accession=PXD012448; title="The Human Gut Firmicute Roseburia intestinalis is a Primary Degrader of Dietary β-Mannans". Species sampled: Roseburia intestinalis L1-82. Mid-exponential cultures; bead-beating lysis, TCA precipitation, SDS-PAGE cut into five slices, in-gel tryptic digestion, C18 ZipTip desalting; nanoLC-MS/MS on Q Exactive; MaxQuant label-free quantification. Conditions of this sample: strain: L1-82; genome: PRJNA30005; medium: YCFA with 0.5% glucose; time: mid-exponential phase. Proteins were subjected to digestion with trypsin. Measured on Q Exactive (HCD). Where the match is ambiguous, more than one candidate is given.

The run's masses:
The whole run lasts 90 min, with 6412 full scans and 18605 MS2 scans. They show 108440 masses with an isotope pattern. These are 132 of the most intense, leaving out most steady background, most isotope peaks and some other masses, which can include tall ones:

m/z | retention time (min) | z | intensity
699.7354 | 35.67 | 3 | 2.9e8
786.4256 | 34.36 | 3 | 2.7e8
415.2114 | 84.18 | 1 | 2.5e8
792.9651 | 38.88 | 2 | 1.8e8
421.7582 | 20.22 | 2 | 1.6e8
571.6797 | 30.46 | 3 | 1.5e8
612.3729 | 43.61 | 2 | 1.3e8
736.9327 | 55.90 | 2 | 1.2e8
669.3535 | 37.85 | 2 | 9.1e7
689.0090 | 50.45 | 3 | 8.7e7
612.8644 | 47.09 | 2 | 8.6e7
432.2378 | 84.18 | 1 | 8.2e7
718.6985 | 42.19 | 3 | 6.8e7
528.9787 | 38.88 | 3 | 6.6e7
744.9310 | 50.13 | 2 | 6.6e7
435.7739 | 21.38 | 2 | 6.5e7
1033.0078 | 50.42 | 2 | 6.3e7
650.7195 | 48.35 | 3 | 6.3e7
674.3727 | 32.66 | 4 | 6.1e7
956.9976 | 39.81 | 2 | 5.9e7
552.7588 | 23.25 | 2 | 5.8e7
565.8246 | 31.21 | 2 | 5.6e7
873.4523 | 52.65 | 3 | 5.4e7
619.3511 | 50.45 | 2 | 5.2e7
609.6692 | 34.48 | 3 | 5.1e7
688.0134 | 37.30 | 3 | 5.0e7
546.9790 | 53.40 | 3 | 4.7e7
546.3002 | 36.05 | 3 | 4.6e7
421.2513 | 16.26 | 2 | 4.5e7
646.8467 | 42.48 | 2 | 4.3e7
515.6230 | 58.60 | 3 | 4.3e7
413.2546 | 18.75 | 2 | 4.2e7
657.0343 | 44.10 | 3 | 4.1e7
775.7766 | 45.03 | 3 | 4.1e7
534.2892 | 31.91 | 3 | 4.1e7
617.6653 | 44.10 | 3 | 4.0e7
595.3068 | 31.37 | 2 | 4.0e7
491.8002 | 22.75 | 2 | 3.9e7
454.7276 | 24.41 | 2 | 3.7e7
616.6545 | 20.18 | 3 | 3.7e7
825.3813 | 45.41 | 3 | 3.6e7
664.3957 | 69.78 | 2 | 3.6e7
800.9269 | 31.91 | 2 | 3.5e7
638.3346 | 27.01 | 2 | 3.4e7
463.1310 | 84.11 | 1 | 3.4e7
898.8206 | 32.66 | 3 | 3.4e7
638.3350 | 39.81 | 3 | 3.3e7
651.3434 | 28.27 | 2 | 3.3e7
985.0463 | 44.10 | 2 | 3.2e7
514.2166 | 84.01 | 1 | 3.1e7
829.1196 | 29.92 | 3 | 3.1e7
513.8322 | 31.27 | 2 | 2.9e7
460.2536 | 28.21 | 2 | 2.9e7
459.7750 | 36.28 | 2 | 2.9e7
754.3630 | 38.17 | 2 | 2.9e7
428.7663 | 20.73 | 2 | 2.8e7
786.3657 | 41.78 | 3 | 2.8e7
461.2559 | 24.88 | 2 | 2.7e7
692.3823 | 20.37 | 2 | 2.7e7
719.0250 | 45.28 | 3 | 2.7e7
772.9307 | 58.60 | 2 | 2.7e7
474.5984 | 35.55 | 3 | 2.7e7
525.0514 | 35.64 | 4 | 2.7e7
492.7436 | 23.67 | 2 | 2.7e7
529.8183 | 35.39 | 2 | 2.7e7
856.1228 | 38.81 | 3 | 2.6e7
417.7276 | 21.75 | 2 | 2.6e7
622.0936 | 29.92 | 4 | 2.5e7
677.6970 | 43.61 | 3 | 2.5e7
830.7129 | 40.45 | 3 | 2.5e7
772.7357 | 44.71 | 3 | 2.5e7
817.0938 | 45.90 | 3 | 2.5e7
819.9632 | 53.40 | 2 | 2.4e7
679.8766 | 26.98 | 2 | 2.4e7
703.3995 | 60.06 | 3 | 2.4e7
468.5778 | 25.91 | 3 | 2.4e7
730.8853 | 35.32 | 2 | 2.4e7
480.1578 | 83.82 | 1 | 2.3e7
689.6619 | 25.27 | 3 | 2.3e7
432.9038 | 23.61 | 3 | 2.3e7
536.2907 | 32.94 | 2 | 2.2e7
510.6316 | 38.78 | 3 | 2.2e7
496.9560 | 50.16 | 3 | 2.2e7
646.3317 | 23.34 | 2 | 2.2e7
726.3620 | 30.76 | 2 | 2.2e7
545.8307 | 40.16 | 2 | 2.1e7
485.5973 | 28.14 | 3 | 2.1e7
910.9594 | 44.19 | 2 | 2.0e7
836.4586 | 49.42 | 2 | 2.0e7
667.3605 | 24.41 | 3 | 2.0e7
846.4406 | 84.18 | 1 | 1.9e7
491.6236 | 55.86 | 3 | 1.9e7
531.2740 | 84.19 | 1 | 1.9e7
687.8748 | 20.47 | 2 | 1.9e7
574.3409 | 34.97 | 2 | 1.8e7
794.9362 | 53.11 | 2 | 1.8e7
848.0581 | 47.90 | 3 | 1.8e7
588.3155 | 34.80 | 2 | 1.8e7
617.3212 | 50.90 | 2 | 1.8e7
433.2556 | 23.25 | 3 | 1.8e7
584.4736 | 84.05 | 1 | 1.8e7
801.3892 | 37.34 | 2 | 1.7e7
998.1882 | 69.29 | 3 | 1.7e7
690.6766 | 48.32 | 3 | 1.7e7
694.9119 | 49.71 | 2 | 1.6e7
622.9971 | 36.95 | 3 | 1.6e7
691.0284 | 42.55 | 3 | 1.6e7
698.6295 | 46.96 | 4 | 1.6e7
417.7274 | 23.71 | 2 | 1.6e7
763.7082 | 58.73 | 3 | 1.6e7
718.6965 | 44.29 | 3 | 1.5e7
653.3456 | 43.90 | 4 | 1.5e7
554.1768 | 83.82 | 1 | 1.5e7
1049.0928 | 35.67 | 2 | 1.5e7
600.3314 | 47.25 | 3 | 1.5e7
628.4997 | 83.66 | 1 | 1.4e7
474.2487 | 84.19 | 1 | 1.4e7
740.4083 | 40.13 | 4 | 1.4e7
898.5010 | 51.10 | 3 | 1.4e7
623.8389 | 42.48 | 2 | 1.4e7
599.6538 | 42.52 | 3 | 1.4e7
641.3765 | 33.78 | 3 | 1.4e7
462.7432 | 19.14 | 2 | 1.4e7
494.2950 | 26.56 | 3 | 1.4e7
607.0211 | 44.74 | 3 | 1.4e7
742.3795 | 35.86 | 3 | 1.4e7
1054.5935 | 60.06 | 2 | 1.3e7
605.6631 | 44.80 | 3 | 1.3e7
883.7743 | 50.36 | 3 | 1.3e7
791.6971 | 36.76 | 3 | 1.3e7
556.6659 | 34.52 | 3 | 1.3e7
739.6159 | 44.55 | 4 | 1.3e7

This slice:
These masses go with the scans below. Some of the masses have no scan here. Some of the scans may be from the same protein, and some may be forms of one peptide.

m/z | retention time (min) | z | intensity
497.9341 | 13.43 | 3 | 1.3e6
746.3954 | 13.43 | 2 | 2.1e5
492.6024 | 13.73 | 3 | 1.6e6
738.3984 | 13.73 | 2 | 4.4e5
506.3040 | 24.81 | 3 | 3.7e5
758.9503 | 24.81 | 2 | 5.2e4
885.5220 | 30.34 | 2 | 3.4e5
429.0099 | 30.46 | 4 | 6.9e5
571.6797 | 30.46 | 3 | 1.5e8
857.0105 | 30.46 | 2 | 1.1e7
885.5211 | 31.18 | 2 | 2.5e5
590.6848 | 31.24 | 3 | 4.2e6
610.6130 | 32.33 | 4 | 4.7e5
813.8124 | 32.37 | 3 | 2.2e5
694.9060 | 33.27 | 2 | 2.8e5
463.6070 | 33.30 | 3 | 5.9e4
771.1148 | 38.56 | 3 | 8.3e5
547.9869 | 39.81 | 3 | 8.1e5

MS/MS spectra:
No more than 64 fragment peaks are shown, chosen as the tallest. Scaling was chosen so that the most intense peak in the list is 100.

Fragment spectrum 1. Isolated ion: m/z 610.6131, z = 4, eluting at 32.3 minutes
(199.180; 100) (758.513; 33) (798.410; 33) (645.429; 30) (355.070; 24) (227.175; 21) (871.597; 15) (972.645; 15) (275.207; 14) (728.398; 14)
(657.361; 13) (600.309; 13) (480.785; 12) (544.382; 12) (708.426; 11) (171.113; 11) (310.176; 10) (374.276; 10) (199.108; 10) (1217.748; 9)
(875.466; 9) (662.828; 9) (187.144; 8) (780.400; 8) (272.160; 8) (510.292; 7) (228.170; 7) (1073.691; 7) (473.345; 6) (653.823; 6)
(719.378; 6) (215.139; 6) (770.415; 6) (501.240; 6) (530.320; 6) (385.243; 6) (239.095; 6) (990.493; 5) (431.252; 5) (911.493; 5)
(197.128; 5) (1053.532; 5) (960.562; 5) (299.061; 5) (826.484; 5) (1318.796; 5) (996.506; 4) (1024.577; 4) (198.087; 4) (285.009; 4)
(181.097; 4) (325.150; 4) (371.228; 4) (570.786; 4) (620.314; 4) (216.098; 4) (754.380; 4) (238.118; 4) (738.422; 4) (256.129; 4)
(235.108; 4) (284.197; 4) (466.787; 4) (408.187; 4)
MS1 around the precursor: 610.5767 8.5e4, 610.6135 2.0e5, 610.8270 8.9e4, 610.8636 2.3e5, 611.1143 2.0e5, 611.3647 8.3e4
Peptide matches: {"LIGSAQ[Deamidated]RVPTPTGSTTILTAVVKK": "good"}
Fragment assignments: int. IG = 171.113, int. PT-H2O = 181.097, int. TI-CO = 187.144, int. VP = 197.128, int. GSA-H2O = 198.087, int. PT = 199.108, a2 = 199.180, int. TI = 215.139, int. GSA = 216.098, b2 = 227.175, int. VK = 228.170, int. PTG-H2O = 238.118, int. PTG = 256.129, int. TAV = 272.160, y2 = 275.207, b3 = 284.197, b4 = 371.228, y3 = 374.276, int. LTAV = 385.243, y4 = 473.345, y5 = 544.382, y6 = 645.429, y14²⁺ = 708.426, y22³⁺ = 738.422, y7 = 758.513, b8 = 826.484, y8 = 871.597, y9 = 972.645, b10 = 1024.577, y10 = 1073.691, y12 = 1217.748, y13 = 1318.796

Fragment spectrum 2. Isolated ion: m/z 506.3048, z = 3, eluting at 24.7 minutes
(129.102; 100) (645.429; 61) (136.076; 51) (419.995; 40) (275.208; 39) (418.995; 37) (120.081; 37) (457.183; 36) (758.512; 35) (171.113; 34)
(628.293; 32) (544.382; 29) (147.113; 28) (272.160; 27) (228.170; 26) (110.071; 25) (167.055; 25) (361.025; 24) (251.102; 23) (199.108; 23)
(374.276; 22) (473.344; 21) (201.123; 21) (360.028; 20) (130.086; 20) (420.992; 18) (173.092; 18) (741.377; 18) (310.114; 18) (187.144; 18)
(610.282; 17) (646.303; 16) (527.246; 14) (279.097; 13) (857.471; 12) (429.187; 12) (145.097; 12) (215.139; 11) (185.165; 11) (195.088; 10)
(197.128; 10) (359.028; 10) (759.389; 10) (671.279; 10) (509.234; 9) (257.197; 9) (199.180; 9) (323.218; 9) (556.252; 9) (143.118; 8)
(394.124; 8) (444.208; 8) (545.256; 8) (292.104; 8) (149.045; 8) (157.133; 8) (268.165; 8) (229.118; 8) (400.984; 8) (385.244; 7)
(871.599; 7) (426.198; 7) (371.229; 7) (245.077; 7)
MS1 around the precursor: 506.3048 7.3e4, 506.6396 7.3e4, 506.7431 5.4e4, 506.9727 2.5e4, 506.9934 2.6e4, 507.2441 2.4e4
Against scan 1, the neutral mass is about 922.53 Da lighter. Recurring here: that scan's y2, y3, y4, y5, y6, y7 and y8.
Peptide matches: {"TPTGSTTILTAVVKK": "firm"}
Fragment assignments: y1-H2O = 129.102, y1-NH3 = 130.086, y1 = 147.113, a2 = 171.113, b2 = 199.108, y2-H2O = 257.197, a3 = 272.160, y2 = 275.208, y6²⁺ = 323.218, int. TAVV = 371.229, y3 = 374.276, int. LTAV = 385.244, b5-H2O = 426.198, b5 = 444.208, y4 = 473.344, b6-H2O = 527.246, y5 = 544.382, b6 = 545.256, b7-H2O = 628.293, y6 = 645.429, b7 = 646.303, b8-H2O = 741.377, y7 = 758.512, b8 = 759.389, y8 = 871.599

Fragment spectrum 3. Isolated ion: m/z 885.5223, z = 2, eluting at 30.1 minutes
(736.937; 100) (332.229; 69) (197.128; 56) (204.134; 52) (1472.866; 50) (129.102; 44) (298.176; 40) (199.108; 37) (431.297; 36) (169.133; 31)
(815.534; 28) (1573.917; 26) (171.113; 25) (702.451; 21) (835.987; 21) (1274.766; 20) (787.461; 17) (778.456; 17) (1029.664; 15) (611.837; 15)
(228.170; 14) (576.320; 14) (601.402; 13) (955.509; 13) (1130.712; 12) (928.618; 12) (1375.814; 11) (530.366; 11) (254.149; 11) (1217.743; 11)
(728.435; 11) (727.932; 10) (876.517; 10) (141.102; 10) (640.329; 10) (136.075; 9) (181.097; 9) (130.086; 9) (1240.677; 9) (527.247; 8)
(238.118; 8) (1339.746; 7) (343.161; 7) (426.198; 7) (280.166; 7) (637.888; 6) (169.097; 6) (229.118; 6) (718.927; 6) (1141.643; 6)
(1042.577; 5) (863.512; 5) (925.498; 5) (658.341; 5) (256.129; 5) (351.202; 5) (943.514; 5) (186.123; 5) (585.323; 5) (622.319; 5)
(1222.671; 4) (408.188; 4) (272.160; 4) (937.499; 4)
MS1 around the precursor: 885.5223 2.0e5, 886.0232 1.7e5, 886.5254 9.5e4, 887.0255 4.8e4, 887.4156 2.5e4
Peptide matches: {"VPTPTGSTTILTAVVK[Carbamidomethyl]K": "tentative", "VPTPTGSTTILTAVVKK[Carbamidomethyl]": "speculative"}
The fragments leave the site open.
Fragment assignments, assuming the first: y1-H2O = 129.102, y1-NH3 = 130.086, a2 = 169.133, int. AV = 171.113, int. PT-H2O = 181.097, b2 = 197.128, int. PT = 199.108, int. PTG-H2O = 238.118, int. TAV-H2O = 254.149, int. PTG = 256.129, int. TAV = 272.160, b3-H2O = 280.166, b3 = 298.176, y2 = 332.229, int. PTGS = 343.161, y3 = 431.297, y4 = 530.366, y5 = 601.402, b7-H2O = 622.319, y12²⁺ = 637.888, b7 = 640.329, y6 = 702.451, y14-H2O²⁺ = 727.932, y14-H2O²⁺+i = 728.435, y14²⁺ = 736.937, y15-H2O²⁺ = 778.456, y15²⁺ = 787.461, y7 = 815.534, y16²⁺ = 835.987, p-H2O²⁺ = 876.517, y8 = 928.618, b10-H2O = 937.499, b10 = 955.509, y9 = 1029.664, y10 = 1130.712, y11 = 1217.743, b13-H2O = 1222.671, b13 = 1240.677, y12 = 1274.766, b14 = 1339.746, y13 = 1375.814, y14 = 1472.866, y15 = 1573.917

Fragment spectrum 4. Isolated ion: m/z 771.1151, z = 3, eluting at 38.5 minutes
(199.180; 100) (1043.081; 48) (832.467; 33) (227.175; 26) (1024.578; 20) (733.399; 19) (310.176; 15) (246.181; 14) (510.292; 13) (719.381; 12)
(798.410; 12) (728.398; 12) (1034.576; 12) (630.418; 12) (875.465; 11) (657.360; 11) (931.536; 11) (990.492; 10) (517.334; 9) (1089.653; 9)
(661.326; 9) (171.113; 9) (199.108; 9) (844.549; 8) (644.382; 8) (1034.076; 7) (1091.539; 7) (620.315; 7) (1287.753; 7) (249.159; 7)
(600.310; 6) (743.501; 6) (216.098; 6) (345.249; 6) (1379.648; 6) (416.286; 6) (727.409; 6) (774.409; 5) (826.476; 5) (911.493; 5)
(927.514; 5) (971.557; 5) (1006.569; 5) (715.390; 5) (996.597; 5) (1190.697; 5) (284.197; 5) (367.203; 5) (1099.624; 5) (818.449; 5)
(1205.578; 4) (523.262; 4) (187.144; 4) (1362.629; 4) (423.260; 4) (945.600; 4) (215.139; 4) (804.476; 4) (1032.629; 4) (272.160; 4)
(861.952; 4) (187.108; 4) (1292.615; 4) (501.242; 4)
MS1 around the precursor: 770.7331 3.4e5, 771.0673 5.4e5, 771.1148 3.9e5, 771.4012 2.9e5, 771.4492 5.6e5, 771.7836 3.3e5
Against scan 1, the neutral mass is about 128.10 Da lighter. The peaks in common include that scan's b2, b3, b8 and b10. Moved by the same mass: that scan's y3 to 246.181 (y2 here), y4 to 345.249 (y3 here), y5 to 416.286 (y4 here), y6 to 517.334 (y5 here), y7 to 630.418 (y6 here).
Peptide matches: {"LIGSAQ[Deamidated]RVPTPTGSTTILTAVVK": "good"}
Fragment assignments: int. IG = 171.113, int. TI-CO = 187.144, int. PT = 199.108, a2 = 199.180, int. TI = 215.139, int. GSA = 216.098, b2 = 227.175, y2 = 246.181, int. TAV = 272.160, b3 = 284.197, y3 = 345.249, y4 = 416.286, y5 = 517.334, y6 = 630.418, y13²⁺ = 644.382, b7 = 727.409, y7 = 743.501, b8 = 826.476, y8 = 844.549, y9 = 945.600, b10-H2O = 1006.569, b10 = 1024.578, y10 = 1032.629, y21-H2O²⁺ = 1034.076, y21-NH3²⁺ = 1034.576, y21²⁺ = 1043.081, y11 = 1089.653, y22²⁺ = 1099.624, y12 = 1190.697, y13 = 1287.753

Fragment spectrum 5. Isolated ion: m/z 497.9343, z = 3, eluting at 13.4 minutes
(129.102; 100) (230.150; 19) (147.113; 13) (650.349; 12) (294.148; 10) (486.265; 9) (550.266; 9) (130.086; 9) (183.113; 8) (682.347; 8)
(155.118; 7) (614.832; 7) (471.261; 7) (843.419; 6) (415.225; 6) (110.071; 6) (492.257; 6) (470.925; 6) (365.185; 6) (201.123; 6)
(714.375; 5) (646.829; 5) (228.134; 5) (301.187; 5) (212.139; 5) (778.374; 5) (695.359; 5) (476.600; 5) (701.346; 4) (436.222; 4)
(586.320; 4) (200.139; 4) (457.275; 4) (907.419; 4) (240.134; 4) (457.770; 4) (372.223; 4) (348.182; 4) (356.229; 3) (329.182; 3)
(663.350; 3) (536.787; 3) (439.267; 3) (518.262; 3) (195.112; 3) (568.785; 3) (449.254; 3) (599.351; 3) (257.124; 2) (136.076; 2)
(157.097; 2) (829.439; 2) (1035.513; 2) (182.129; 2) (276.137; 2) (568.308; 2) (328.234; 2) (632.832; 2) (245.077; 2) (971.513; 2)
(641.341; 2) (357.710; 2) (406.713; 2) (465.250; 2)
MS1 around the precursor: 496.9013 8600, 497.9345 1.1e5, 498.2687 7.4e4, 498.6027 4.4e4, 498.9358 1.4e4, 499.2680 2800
Peptide matches: {"KAGVTKEDINAAM[Oxidation]K": "firm"}
Fragment assignments: y1-H2O = 129.102, y1-NH3 = 130.086, y1 = 147.113, b2-H2O = 182.129, b2-NH3 = 183.113, b2 = 200.139, int. AGV = 228.134, y2-CH4SO = 230.150, b3-NH3 = 240.134, int. NAA = 257.124, y2-H2O = 276.137, y2 = 294.148, y3-CH4SO = 301.187, a4 = 328.234, int. AGVT = 329.182, b4 = 356.229, b7²⁺ = 357.710, y3 = 365.185, y4-CH4SO = 372.223, b8-NH3²⁺ = 406.713, b8²⁺ = 415.225, y4 = 436.222, b5-H2O = 439.267, b5 = 457.275, p-CH4SO³⁺ = 476.600, y5-CH4SO = 486.265, p-NH3³⁺ = 492.257, y9²⁺ = 518.262, y10-CH4SO²⁺ = 536.787, y5 = 550.266, y10²⁺ = 568.785, y6-CH4SO = 599.351, y12-CH4SO²⁺ = 614.832, y12²⁺ = 646.829, y13-CH4SO²⁺ = 650.349, y6 = 663.350, y13²⁺ = 682.347, y7-CH4SO = 714.375, y7 = 778.374, b8 = 829.439, y8-CH4SO = 843.419, y8 = 907.419, y9-CH4SO = 971.513, y9 = 1035.513

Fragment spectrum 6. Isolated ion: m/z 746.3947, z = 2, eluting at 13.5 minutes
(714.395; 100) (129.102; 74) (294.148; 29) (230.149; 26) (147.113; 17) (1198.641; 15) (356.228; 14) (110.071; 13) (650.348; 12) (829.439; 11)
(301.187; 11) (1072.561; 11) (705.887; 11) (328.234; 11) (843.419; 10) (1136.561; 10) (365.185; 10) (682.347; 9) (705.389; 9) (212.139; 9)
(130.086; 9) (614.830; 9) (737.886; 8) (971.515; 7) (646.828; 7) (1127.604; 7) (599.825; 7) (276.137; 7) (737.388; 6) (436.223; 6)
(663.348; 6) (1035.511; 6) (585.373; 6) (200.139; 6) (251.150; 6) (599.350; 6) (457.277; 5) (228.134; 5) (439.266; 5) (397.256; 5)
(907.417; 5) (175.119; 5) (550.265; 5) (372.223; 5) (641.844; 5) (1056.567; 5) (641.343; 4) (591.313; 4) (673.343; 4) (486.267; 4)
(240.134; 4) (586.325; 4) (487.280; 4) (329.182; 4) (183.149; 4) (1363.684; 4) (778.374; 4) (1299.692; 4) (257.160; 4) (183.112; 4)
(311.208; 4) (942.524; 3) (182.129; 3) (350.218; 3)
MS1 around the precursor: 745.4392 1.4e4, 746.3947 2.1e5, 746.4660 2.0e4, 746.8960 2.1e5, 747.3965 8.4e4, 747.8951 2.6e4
The same neutral mass as scan 5, at another charge and at about the same time. Shared peaks include that scan's y4, y5, y6, y7, y8, y9, y12²⁺ and y13²⁺.
Peptide matches: {"KAGVTKEDINAAM[Oxidation]K": "firm"}
Fragment assignments: y1-H2O = 129.102, y1-NH3 = 130.086, y1 = 147.113, b2-H2O = 182.129, b2-NH3 = 183.112, b2 = 200.139, int. AGV = 228.134, y2-CH4SO = 230.149, b3-NH3 = 240.134, b3 = 257.160, y2-H2O = 276.137, y2 = 294.148, y3-CH4SO = 301.187, a4 = 328.234, int. AGVT = 329.182, b4 = 356.228, y3 = 365.185, y4-CH4SO = 372.223, y4 = 436.223, b5-H2O = 439.266, b5 = 457.277, y5-CH4SO = 486.267, y5 = 550.265, b6 = 585.373, b12-NH3²⁺ = 591.313, y6-CH4SO = 599.350, b12²⁺ = 599.825, y12-CH4SO²⁺ = 614.830, y12²⁺ = 646.828, y13-CH4SO²⁺ = 650.348, y6 = 663.348, b13²⁺ = 673.343, y13²⁺ = 682.347, p-CH4SO²⁺ = 714.395, p-H2O²⁺ = 737.388, p-NH3²⁺ = 737.886, y7 = 778.374, b8 = 829.439, y8-CH4SO = 843.419, y8 = 907.417, b9 = 942.524, y9-CH4SO = 971.515, y9 = 1035.511, b10 = 1056.567, y10-CH4SO = 1072.561, b11 = 1127.604, y10 = 1136.561, b12 = 1198.641, y13-CH4SO = 1299.692, y13 = 1363.684

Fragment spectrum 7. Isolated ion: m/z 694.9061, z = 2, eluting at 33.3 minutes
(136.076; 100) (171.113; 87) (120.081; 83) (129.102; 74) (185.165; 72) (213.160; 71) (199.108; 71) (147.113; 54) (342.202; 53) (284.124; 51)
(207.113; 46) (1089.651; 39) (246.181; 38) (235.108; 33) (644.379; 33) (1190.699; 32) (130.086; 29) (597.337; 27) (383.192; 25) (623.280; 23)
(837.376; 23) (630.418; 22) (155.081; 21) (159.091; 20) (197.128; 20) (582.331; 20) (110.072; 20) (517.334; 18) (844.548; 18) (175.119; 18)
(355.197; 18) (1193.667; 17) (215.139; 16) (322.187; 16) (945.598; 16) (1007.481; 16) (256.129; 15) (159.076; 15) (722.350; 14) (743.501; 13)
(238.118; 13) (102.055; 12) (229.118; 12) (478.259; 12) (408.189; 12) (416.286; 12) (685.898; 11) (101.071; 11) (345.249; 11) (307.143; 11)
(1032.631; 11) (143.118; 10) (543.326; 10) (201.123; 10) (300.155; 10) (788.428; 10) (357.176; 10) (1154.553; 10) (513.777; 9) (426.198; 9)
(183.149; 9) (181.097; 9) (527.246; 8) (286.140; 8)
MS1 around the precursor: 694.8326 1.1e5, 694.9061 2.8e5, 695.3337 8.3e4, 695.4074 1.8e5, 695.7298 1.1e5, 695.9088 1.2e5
Compared with scan 2, this peptide measures about 128.09 Da lighter. Shared peaks include that scan's b2 and y1. Shifted by that mass: that scan's y3 to 246.181 (y2 here), y4 to 345.249 (y3 here), y5 to 416.286 (y4 here), y6 to 517.334 (y5 here), y7 to 630.418 (y6 here).
Peptide matches: {"TPTGSTTILTAVVK": "firm"}
Fragment assignments: y1-H2O = 129.102, y1-NH3 = 130.086, y1 = 147.113, a2 = 171.113, b2-H2O = 181.097, b2 = 199.108, int. PTG-H2O = 238.118, y2 = 246.181, int. PTG = 256.129, b3 = 300.155, y3 = 345.249, b4 = 357.176, y4 = 416.286, b5-H2O = 426.198, y5 = 517.334, b6-H2O = 527.246, y6 = 630.418, y13²⁺ = 644.379, p-H2O²⁺ = 685.898, y7 = 743.501, y8 = 844.548, y9 = 945.598, y10 = 1032.631, y11 = 1089.651, y12 = 1190.699

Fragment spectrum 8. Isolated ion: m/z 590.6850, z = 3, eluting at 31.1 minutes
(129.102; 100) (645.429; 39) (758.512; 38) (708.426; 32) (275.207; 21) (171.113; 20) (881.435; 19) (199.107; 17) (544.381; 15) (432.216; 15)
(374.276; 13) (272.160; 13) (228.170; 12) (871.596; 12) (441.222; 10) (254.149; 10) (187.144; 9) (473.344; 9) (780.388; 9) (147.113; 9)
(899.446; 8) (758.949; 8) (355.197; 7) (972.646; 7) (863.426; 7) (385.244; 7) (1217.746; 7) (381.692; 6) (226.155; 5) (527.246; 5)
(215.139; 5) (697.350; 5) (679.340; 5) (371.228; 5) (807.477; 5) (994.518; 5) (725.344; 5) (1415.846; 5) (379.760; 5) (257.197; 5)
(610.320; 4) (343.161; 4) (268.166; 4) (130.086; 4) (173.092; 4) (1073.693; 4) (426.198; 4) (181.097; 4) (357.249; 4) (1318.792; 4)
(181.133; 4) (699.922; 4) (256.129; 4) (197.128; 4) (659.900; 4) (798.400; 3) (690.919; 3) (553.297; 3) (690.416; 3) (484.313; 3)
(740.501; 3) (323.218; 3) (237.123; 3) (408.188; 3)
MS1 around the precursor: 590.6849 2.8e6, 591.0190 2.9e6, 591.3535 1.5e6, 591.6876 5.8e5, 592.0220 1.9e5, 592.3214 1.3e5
Compared with scan 2, this peptide measures about 253.14 Da heavier. Shared peaks include that scan's y2, y3, y4, y5, y6, y6²⁺, y7 and y8. Moved by the same mass: scan 2's b5 to 697.350 (b7 here), b6 to 798.400 (b8 here), b7 to 899.446 (b9 here).
Peptide matches: {"[Carbamidomethyl]-VPTPTGSTTILTAVVKK": "good"}
Fragment assignments: a1 = 129.102, y1-NH3 = 130.086, y1 = 147.113, int. AV = 171.113, int. TA = 173.092, int. PT-H2O = 181.097, int. TI-CO = 187.144, int. TI-H2O = 197.128, int. PT = 199.107, int. TI = 215.139, a2 = 226.155, int. VK = 228.170, b2 = 254.149, int. PTG = 256.129, y2-H2O = 257.197, int. TAV = 272.160, y2 = 275.207, y6²⁺ = 323.218, int. PTGS = 343.161, b3 = 355.197, y3-NH3 = 357.249, int. TAVV = 371.228, y3 = 374.276, y7²⁺ = 379.760, int. LTAV = 385.244, y4 = 473.344, y5 = 544.381, b5 = 553.297, b6 = 610.320, y6 = 645.429, y13²⁺ = 659.900, b7-H2O = 679.340, b7 = 697.350, y14²⁺ = 708.426, y7-H2O = 740.501, y7 = 758.512, y15²⁺ = 758.949, b8-H2O = 780.388, b8 = 798.400, y16²⁺ = 807.477, y8 = 871.596, b9-H2O = 881.435, b9 = 899.446, y9 = 972.646, b10-H2O = 994.518, y10 = 1073.693, y12 = 1217.746, y13 = 1318.792, y14 = 1415.846

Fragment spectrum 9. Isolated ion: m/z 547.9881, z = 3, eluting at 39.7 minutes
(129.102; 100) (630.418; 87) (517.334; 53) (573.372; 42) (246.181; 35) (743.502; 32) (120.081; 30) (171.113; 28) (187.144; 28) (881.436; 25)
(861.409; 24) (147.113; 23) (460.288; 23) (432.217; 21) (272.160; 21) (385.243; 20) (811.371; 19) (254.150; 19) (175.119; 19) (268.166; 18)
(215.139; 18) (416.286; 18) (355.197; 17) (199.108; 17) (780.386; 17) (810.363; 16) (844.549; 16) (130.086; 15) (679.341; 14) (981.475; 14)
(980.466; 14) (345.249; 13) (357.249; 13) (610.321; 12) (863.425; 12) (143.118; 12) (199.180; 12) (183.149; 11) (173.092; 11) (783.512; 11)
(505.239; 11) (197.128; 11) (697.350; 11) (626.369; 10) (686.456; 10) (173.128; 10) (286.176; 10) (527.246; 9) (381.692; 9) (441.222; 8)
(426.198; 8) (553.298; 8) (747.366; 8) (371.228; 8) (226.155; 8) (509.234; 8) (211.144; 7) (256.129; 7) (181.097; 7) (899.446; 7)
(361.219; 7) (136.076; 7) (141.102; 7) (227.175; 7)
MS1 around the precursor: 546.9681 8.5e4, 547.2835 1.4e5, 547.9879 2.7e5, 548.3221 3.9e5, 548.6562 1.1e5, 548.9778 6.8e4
Against scan 8, this peptide measures about 128.09 Da lighter. Recurring here: scan 8's b2, b3, b5, b6, b7, b9 and y1. Moved by the same mass: scan 8's y3 to 246.181 (y2 here), y4 to 345.249 (y3 here), y5 to 416.286 (y4 here), y6 to 517.334 (y5 here), y7 to 630.418 (y6 here).
Peptide matches: {"[Carbamidomethyl]-VPTPTGSTTILTAVVK": "fair"}
Fragment assignments: a1 = 129.102, y1-NH3 = 130.086, int. AV-CO = 143.118, y1 = 147.113, int. AV = 171.113, int. TA = 173.092, y3²⁺ = 173.128, int. PT-H2O = 181.097, int. TI-CO = 187.144, int. TI-H2O = 197.128, int. PT = 199.108, int. IL-CO = 199.180, int. TI = 215.139, a2 = 226.155, int. IL = 227.175, y2 = 246.181, b2 = 254.150, int. PTG = 256.129, int. LTA-H2O = 268.166, int. TAV = 272.160, int. LTA = 286.176, y3 = 345.249, b3 = 355.197, int. TAVV = 371.228, int. LTAV = 385.243, y4 = 416.286, y5 = 517.334, b5 = 553.298, b6 = 610.321, y6 = 630.418, b7-H2O = 679.341, b7 = 697.350, y7 = 743.502, b8-H2O = 780.386, y8 = 844.549, b9-H2O = 881.436, b9 = 899.446

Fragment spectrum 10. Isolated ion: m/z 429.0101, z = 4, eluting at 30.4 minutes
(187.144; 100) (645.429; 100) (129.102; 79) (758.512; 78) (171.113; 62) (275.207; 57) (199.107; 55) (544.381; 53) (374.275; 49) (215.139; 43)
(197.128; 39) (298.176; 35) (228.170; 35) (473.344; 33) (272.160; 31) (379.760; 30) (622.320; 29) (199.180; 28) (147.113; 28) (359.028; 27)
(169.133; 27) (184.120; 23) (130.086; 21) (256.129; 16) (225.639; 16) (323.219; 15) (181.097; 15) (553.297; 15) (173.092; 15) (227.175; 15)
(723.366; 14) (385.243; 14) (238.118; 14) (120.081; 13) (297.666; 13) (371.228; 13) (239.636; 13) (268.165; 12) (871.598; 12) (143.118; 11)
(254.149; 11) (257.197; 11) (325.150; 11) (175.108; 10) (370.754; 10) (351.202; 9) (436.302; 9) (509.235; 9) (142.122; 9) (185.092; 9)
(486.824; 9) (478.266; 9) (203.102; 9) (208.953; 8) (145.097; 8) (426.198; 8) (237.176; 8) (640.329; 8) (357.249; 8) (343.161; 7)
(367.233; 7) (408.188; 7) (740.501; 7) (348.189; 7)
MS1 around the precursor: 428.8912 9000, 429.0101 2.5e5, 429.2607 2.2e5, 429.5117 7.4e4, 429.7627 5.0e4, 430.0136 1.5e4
Compared with scan 8, this peptide measures about 57.02 Da lighter. The peaks in common include scan 8's y3, y4, y5, y6, y6²⁺, y7, y7²⁺ and y8. Moved by the same mass: scan 8's b2 to 197.128, b3 to 298.176, b6 to 553.297, b7 to 640.329.
Peptide matches: {"VPTPTGSTTILTAVVKK": "firm"}
Fragment assignments: y1-H2O = 129.102, y1-NH3 = 130.086, int. AV-CO = 143.118, int. TA-CO = 145.097, y1 = 147.113, a2 = 169.133, int. AV = 171.113, int. TA = 173.092, int. TT-CO = 175.108, int. PT-H2O = 181.097, int. TT-H2O = 185.092, int. TI-CO = 187.144, b2 = 197.128, int. PT = 199.107, int. IL-CO = 199.180, int. TT = 203.102, int. TI = 215.139, int. IL = 227.175, int. VK = 228.170, y4²⁺ = 237.176, int. PTG-H2O = 238.118, int. TAV-H2O = 254.149, int. PTG = 256.129, y2-H2O = 257.197, int. TAV = 272.160, y2 = 275.207, b3 = 298.176, y6²⁺ = 323.219, int. PTGS = 343.161, y3-NH3 = 357.249, y7-H2O²⁺ = 370.754, int. TAVV = 371.228, y3 = 374.275, y7²⁺ = 379.760, int. LTAV = 385.243, y8²⁺ = 436.302, y4 = 473.344, b5-H2O = 478.266, y9²⁺ = 486.824, y5 = 544.381, b6 = 553.297, b7-H2O = 622.320, b7 = 640.329, y6 = 645.429, b8-H2O = 723.366, y7-H2O = 740.501, y7 = 758.512, y8 = 871.598

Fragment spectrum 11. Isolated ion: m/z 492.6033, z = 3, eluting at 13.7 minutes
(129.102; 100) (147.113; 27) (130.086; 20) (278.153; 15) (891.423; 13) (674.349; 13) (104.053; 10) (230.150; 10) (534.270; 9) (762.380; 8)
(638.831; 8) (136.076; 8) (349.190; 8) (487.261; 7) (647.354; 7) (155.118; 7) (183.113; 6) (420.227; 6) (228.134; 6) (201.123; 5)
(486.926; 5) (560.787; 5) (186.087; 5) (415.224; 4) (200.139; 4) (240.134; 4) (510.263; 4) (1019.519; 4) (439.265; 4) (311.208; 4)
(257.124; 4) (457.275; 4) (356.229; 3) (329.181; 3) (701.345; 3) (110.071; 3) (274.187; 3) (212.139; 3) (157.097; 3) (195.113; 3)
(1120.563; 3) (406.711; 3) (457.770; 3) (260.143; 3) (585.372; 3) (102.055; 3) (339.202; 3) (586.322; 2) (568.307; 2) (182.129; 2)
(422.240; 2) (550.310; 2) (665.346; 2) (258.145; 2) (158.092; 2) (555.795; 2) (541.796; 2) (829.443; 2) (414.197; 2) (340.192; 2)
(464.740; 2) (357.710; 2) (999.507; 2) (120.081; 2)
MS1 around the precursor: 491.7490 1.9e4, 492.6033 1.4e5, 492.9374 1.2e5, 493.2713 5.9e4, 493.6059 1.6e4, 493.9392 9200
Relative to scan 6, the neutral mass is about 15.99 Da lighter. Recurring here: scan 6's b2, b4, b5, b6, b8 and y1. Moved by the same mass, divided by the ion's charge: scan 6's b13²⁺ to 665.346, y2 to 278.153, y3 to 349.190, y4 to 420.227, y5 to 534.270.
Peptide matches: {"KAGVTKEDINAAMK": "firm"}
Fragment assignments: immonium E = 102.055, immonium M = 104.053, b3-H2O²⁺ = 120.081, y1-H2O = 129.102, y1-NH3 = 130.086, y1 = 147.113, int. GV = 157.097, int. NA-CO = 158.092, b2-H2O = 182.129, b2-NH3 = 183.113, int. NA = 186.087, b2 = 200.139, int. VT = 201.123, int. TK-H2O = 212.139, int. IN = 228.134, int. TK = 230.150, b3-NH3 = 240.134, int. NAA = 257.124, int. KE = 258.145, y2-H2O = 260.143, y2 = 278.153, int. AGVT = 329.181, b4-NH3 = 339.202, y3 = 349.190, b4 = 356.229, b7²⁺ = 357.710, b8-NH3²⁺ = 406.711, int. DINA = 414.197, b8²⁺ = 415.224, y4 = 420.227, b5-H2O = 439.265, b5 = 457.275, p-NH3³⁺ = 486.926, p-NH3³⁺+i = 487.261, y9²⁺ = 510.263, y5 = 534.270, b11-NH3²⁺ = 555.795, y10²⁺ = 560.787, b6 = 585.372, y12²⁺ = 638.831, y6 = 647.354, b13²⁺ = 665.346, y13²⁺ = 674.349, y7 = 762.380, b8 = 829.443, y8 = 891.423, y9 = 1019.519, y10 = 1120.563

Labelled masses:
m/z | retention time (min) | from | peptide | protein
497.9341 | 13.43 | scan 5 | KAGVTKEDINAAM[Oxidation]K | gap
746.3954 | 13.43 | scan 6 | KAGVTKEDINAAM[Oxidation]K | gap
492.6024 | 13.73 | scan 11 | KAGVTKEDINAAMK | gap
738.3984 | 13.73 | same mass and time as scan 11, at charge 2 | KAGVTKEDINAAMK | gap
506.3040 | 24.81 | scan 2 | TPTGSTTILTAVVKK | gap
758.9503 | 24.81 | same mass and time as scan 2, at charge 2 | TPTGSTTILTAVVKK | gap
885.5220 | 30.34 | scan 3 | VPTPTGSTTILTAVVK[Carbamidomethyl]K (only a guess) | gap, if the peptide is right
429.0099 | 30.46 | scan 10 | VPTPTGSTTILTAVVKK | gap
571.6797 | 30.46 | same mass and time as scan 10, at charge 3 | VPTPTGSTTILTAVVKK | gap
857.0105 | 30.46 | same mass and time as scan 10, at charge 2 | VPTPTGSTTILTAVVKK | gap
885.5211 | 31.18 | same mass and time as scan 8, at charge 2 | [Carbamidomethyl]-VPTPTGSTTILTAVVKK | gap
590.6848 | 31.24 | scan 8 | [Carbamidomethyl]-VPTPTGSTTILTAVVKK | gap
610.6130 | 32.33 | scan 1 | LIGSAQ[Deamidated]RVPTPTGSTTILTAVVKK | gap
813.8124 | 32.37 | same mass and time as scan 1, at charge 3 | LIGSAQ[Deamidated]RVPTPTGSTTILTAVVKK | gap
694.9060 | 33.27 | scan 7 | TPTGSTTILTAVVK | gap
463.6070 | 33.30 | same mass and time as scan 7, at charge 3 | TPTGSTTILTAVVK | gap
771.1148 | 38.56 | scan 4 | LIGSAQ[Deamidated]RVPTPTGSTTILTAVVK | gap
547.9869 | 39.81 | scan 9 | [Carbamidomethyl]-VPTPTGSTTILTAVVK (uncertain) | gap, if the peptide is right

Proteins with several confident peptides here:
- Scans 1, 2, 4, 5, 6, 7, 8, 10 and 11: 6 peptides of Glyceraldehyde-3-phosphate dehydrogenase (gap, C7GDN3). These scans cover residues 230-266 of its 338 residues. Scans 3 and 9 may belong here too.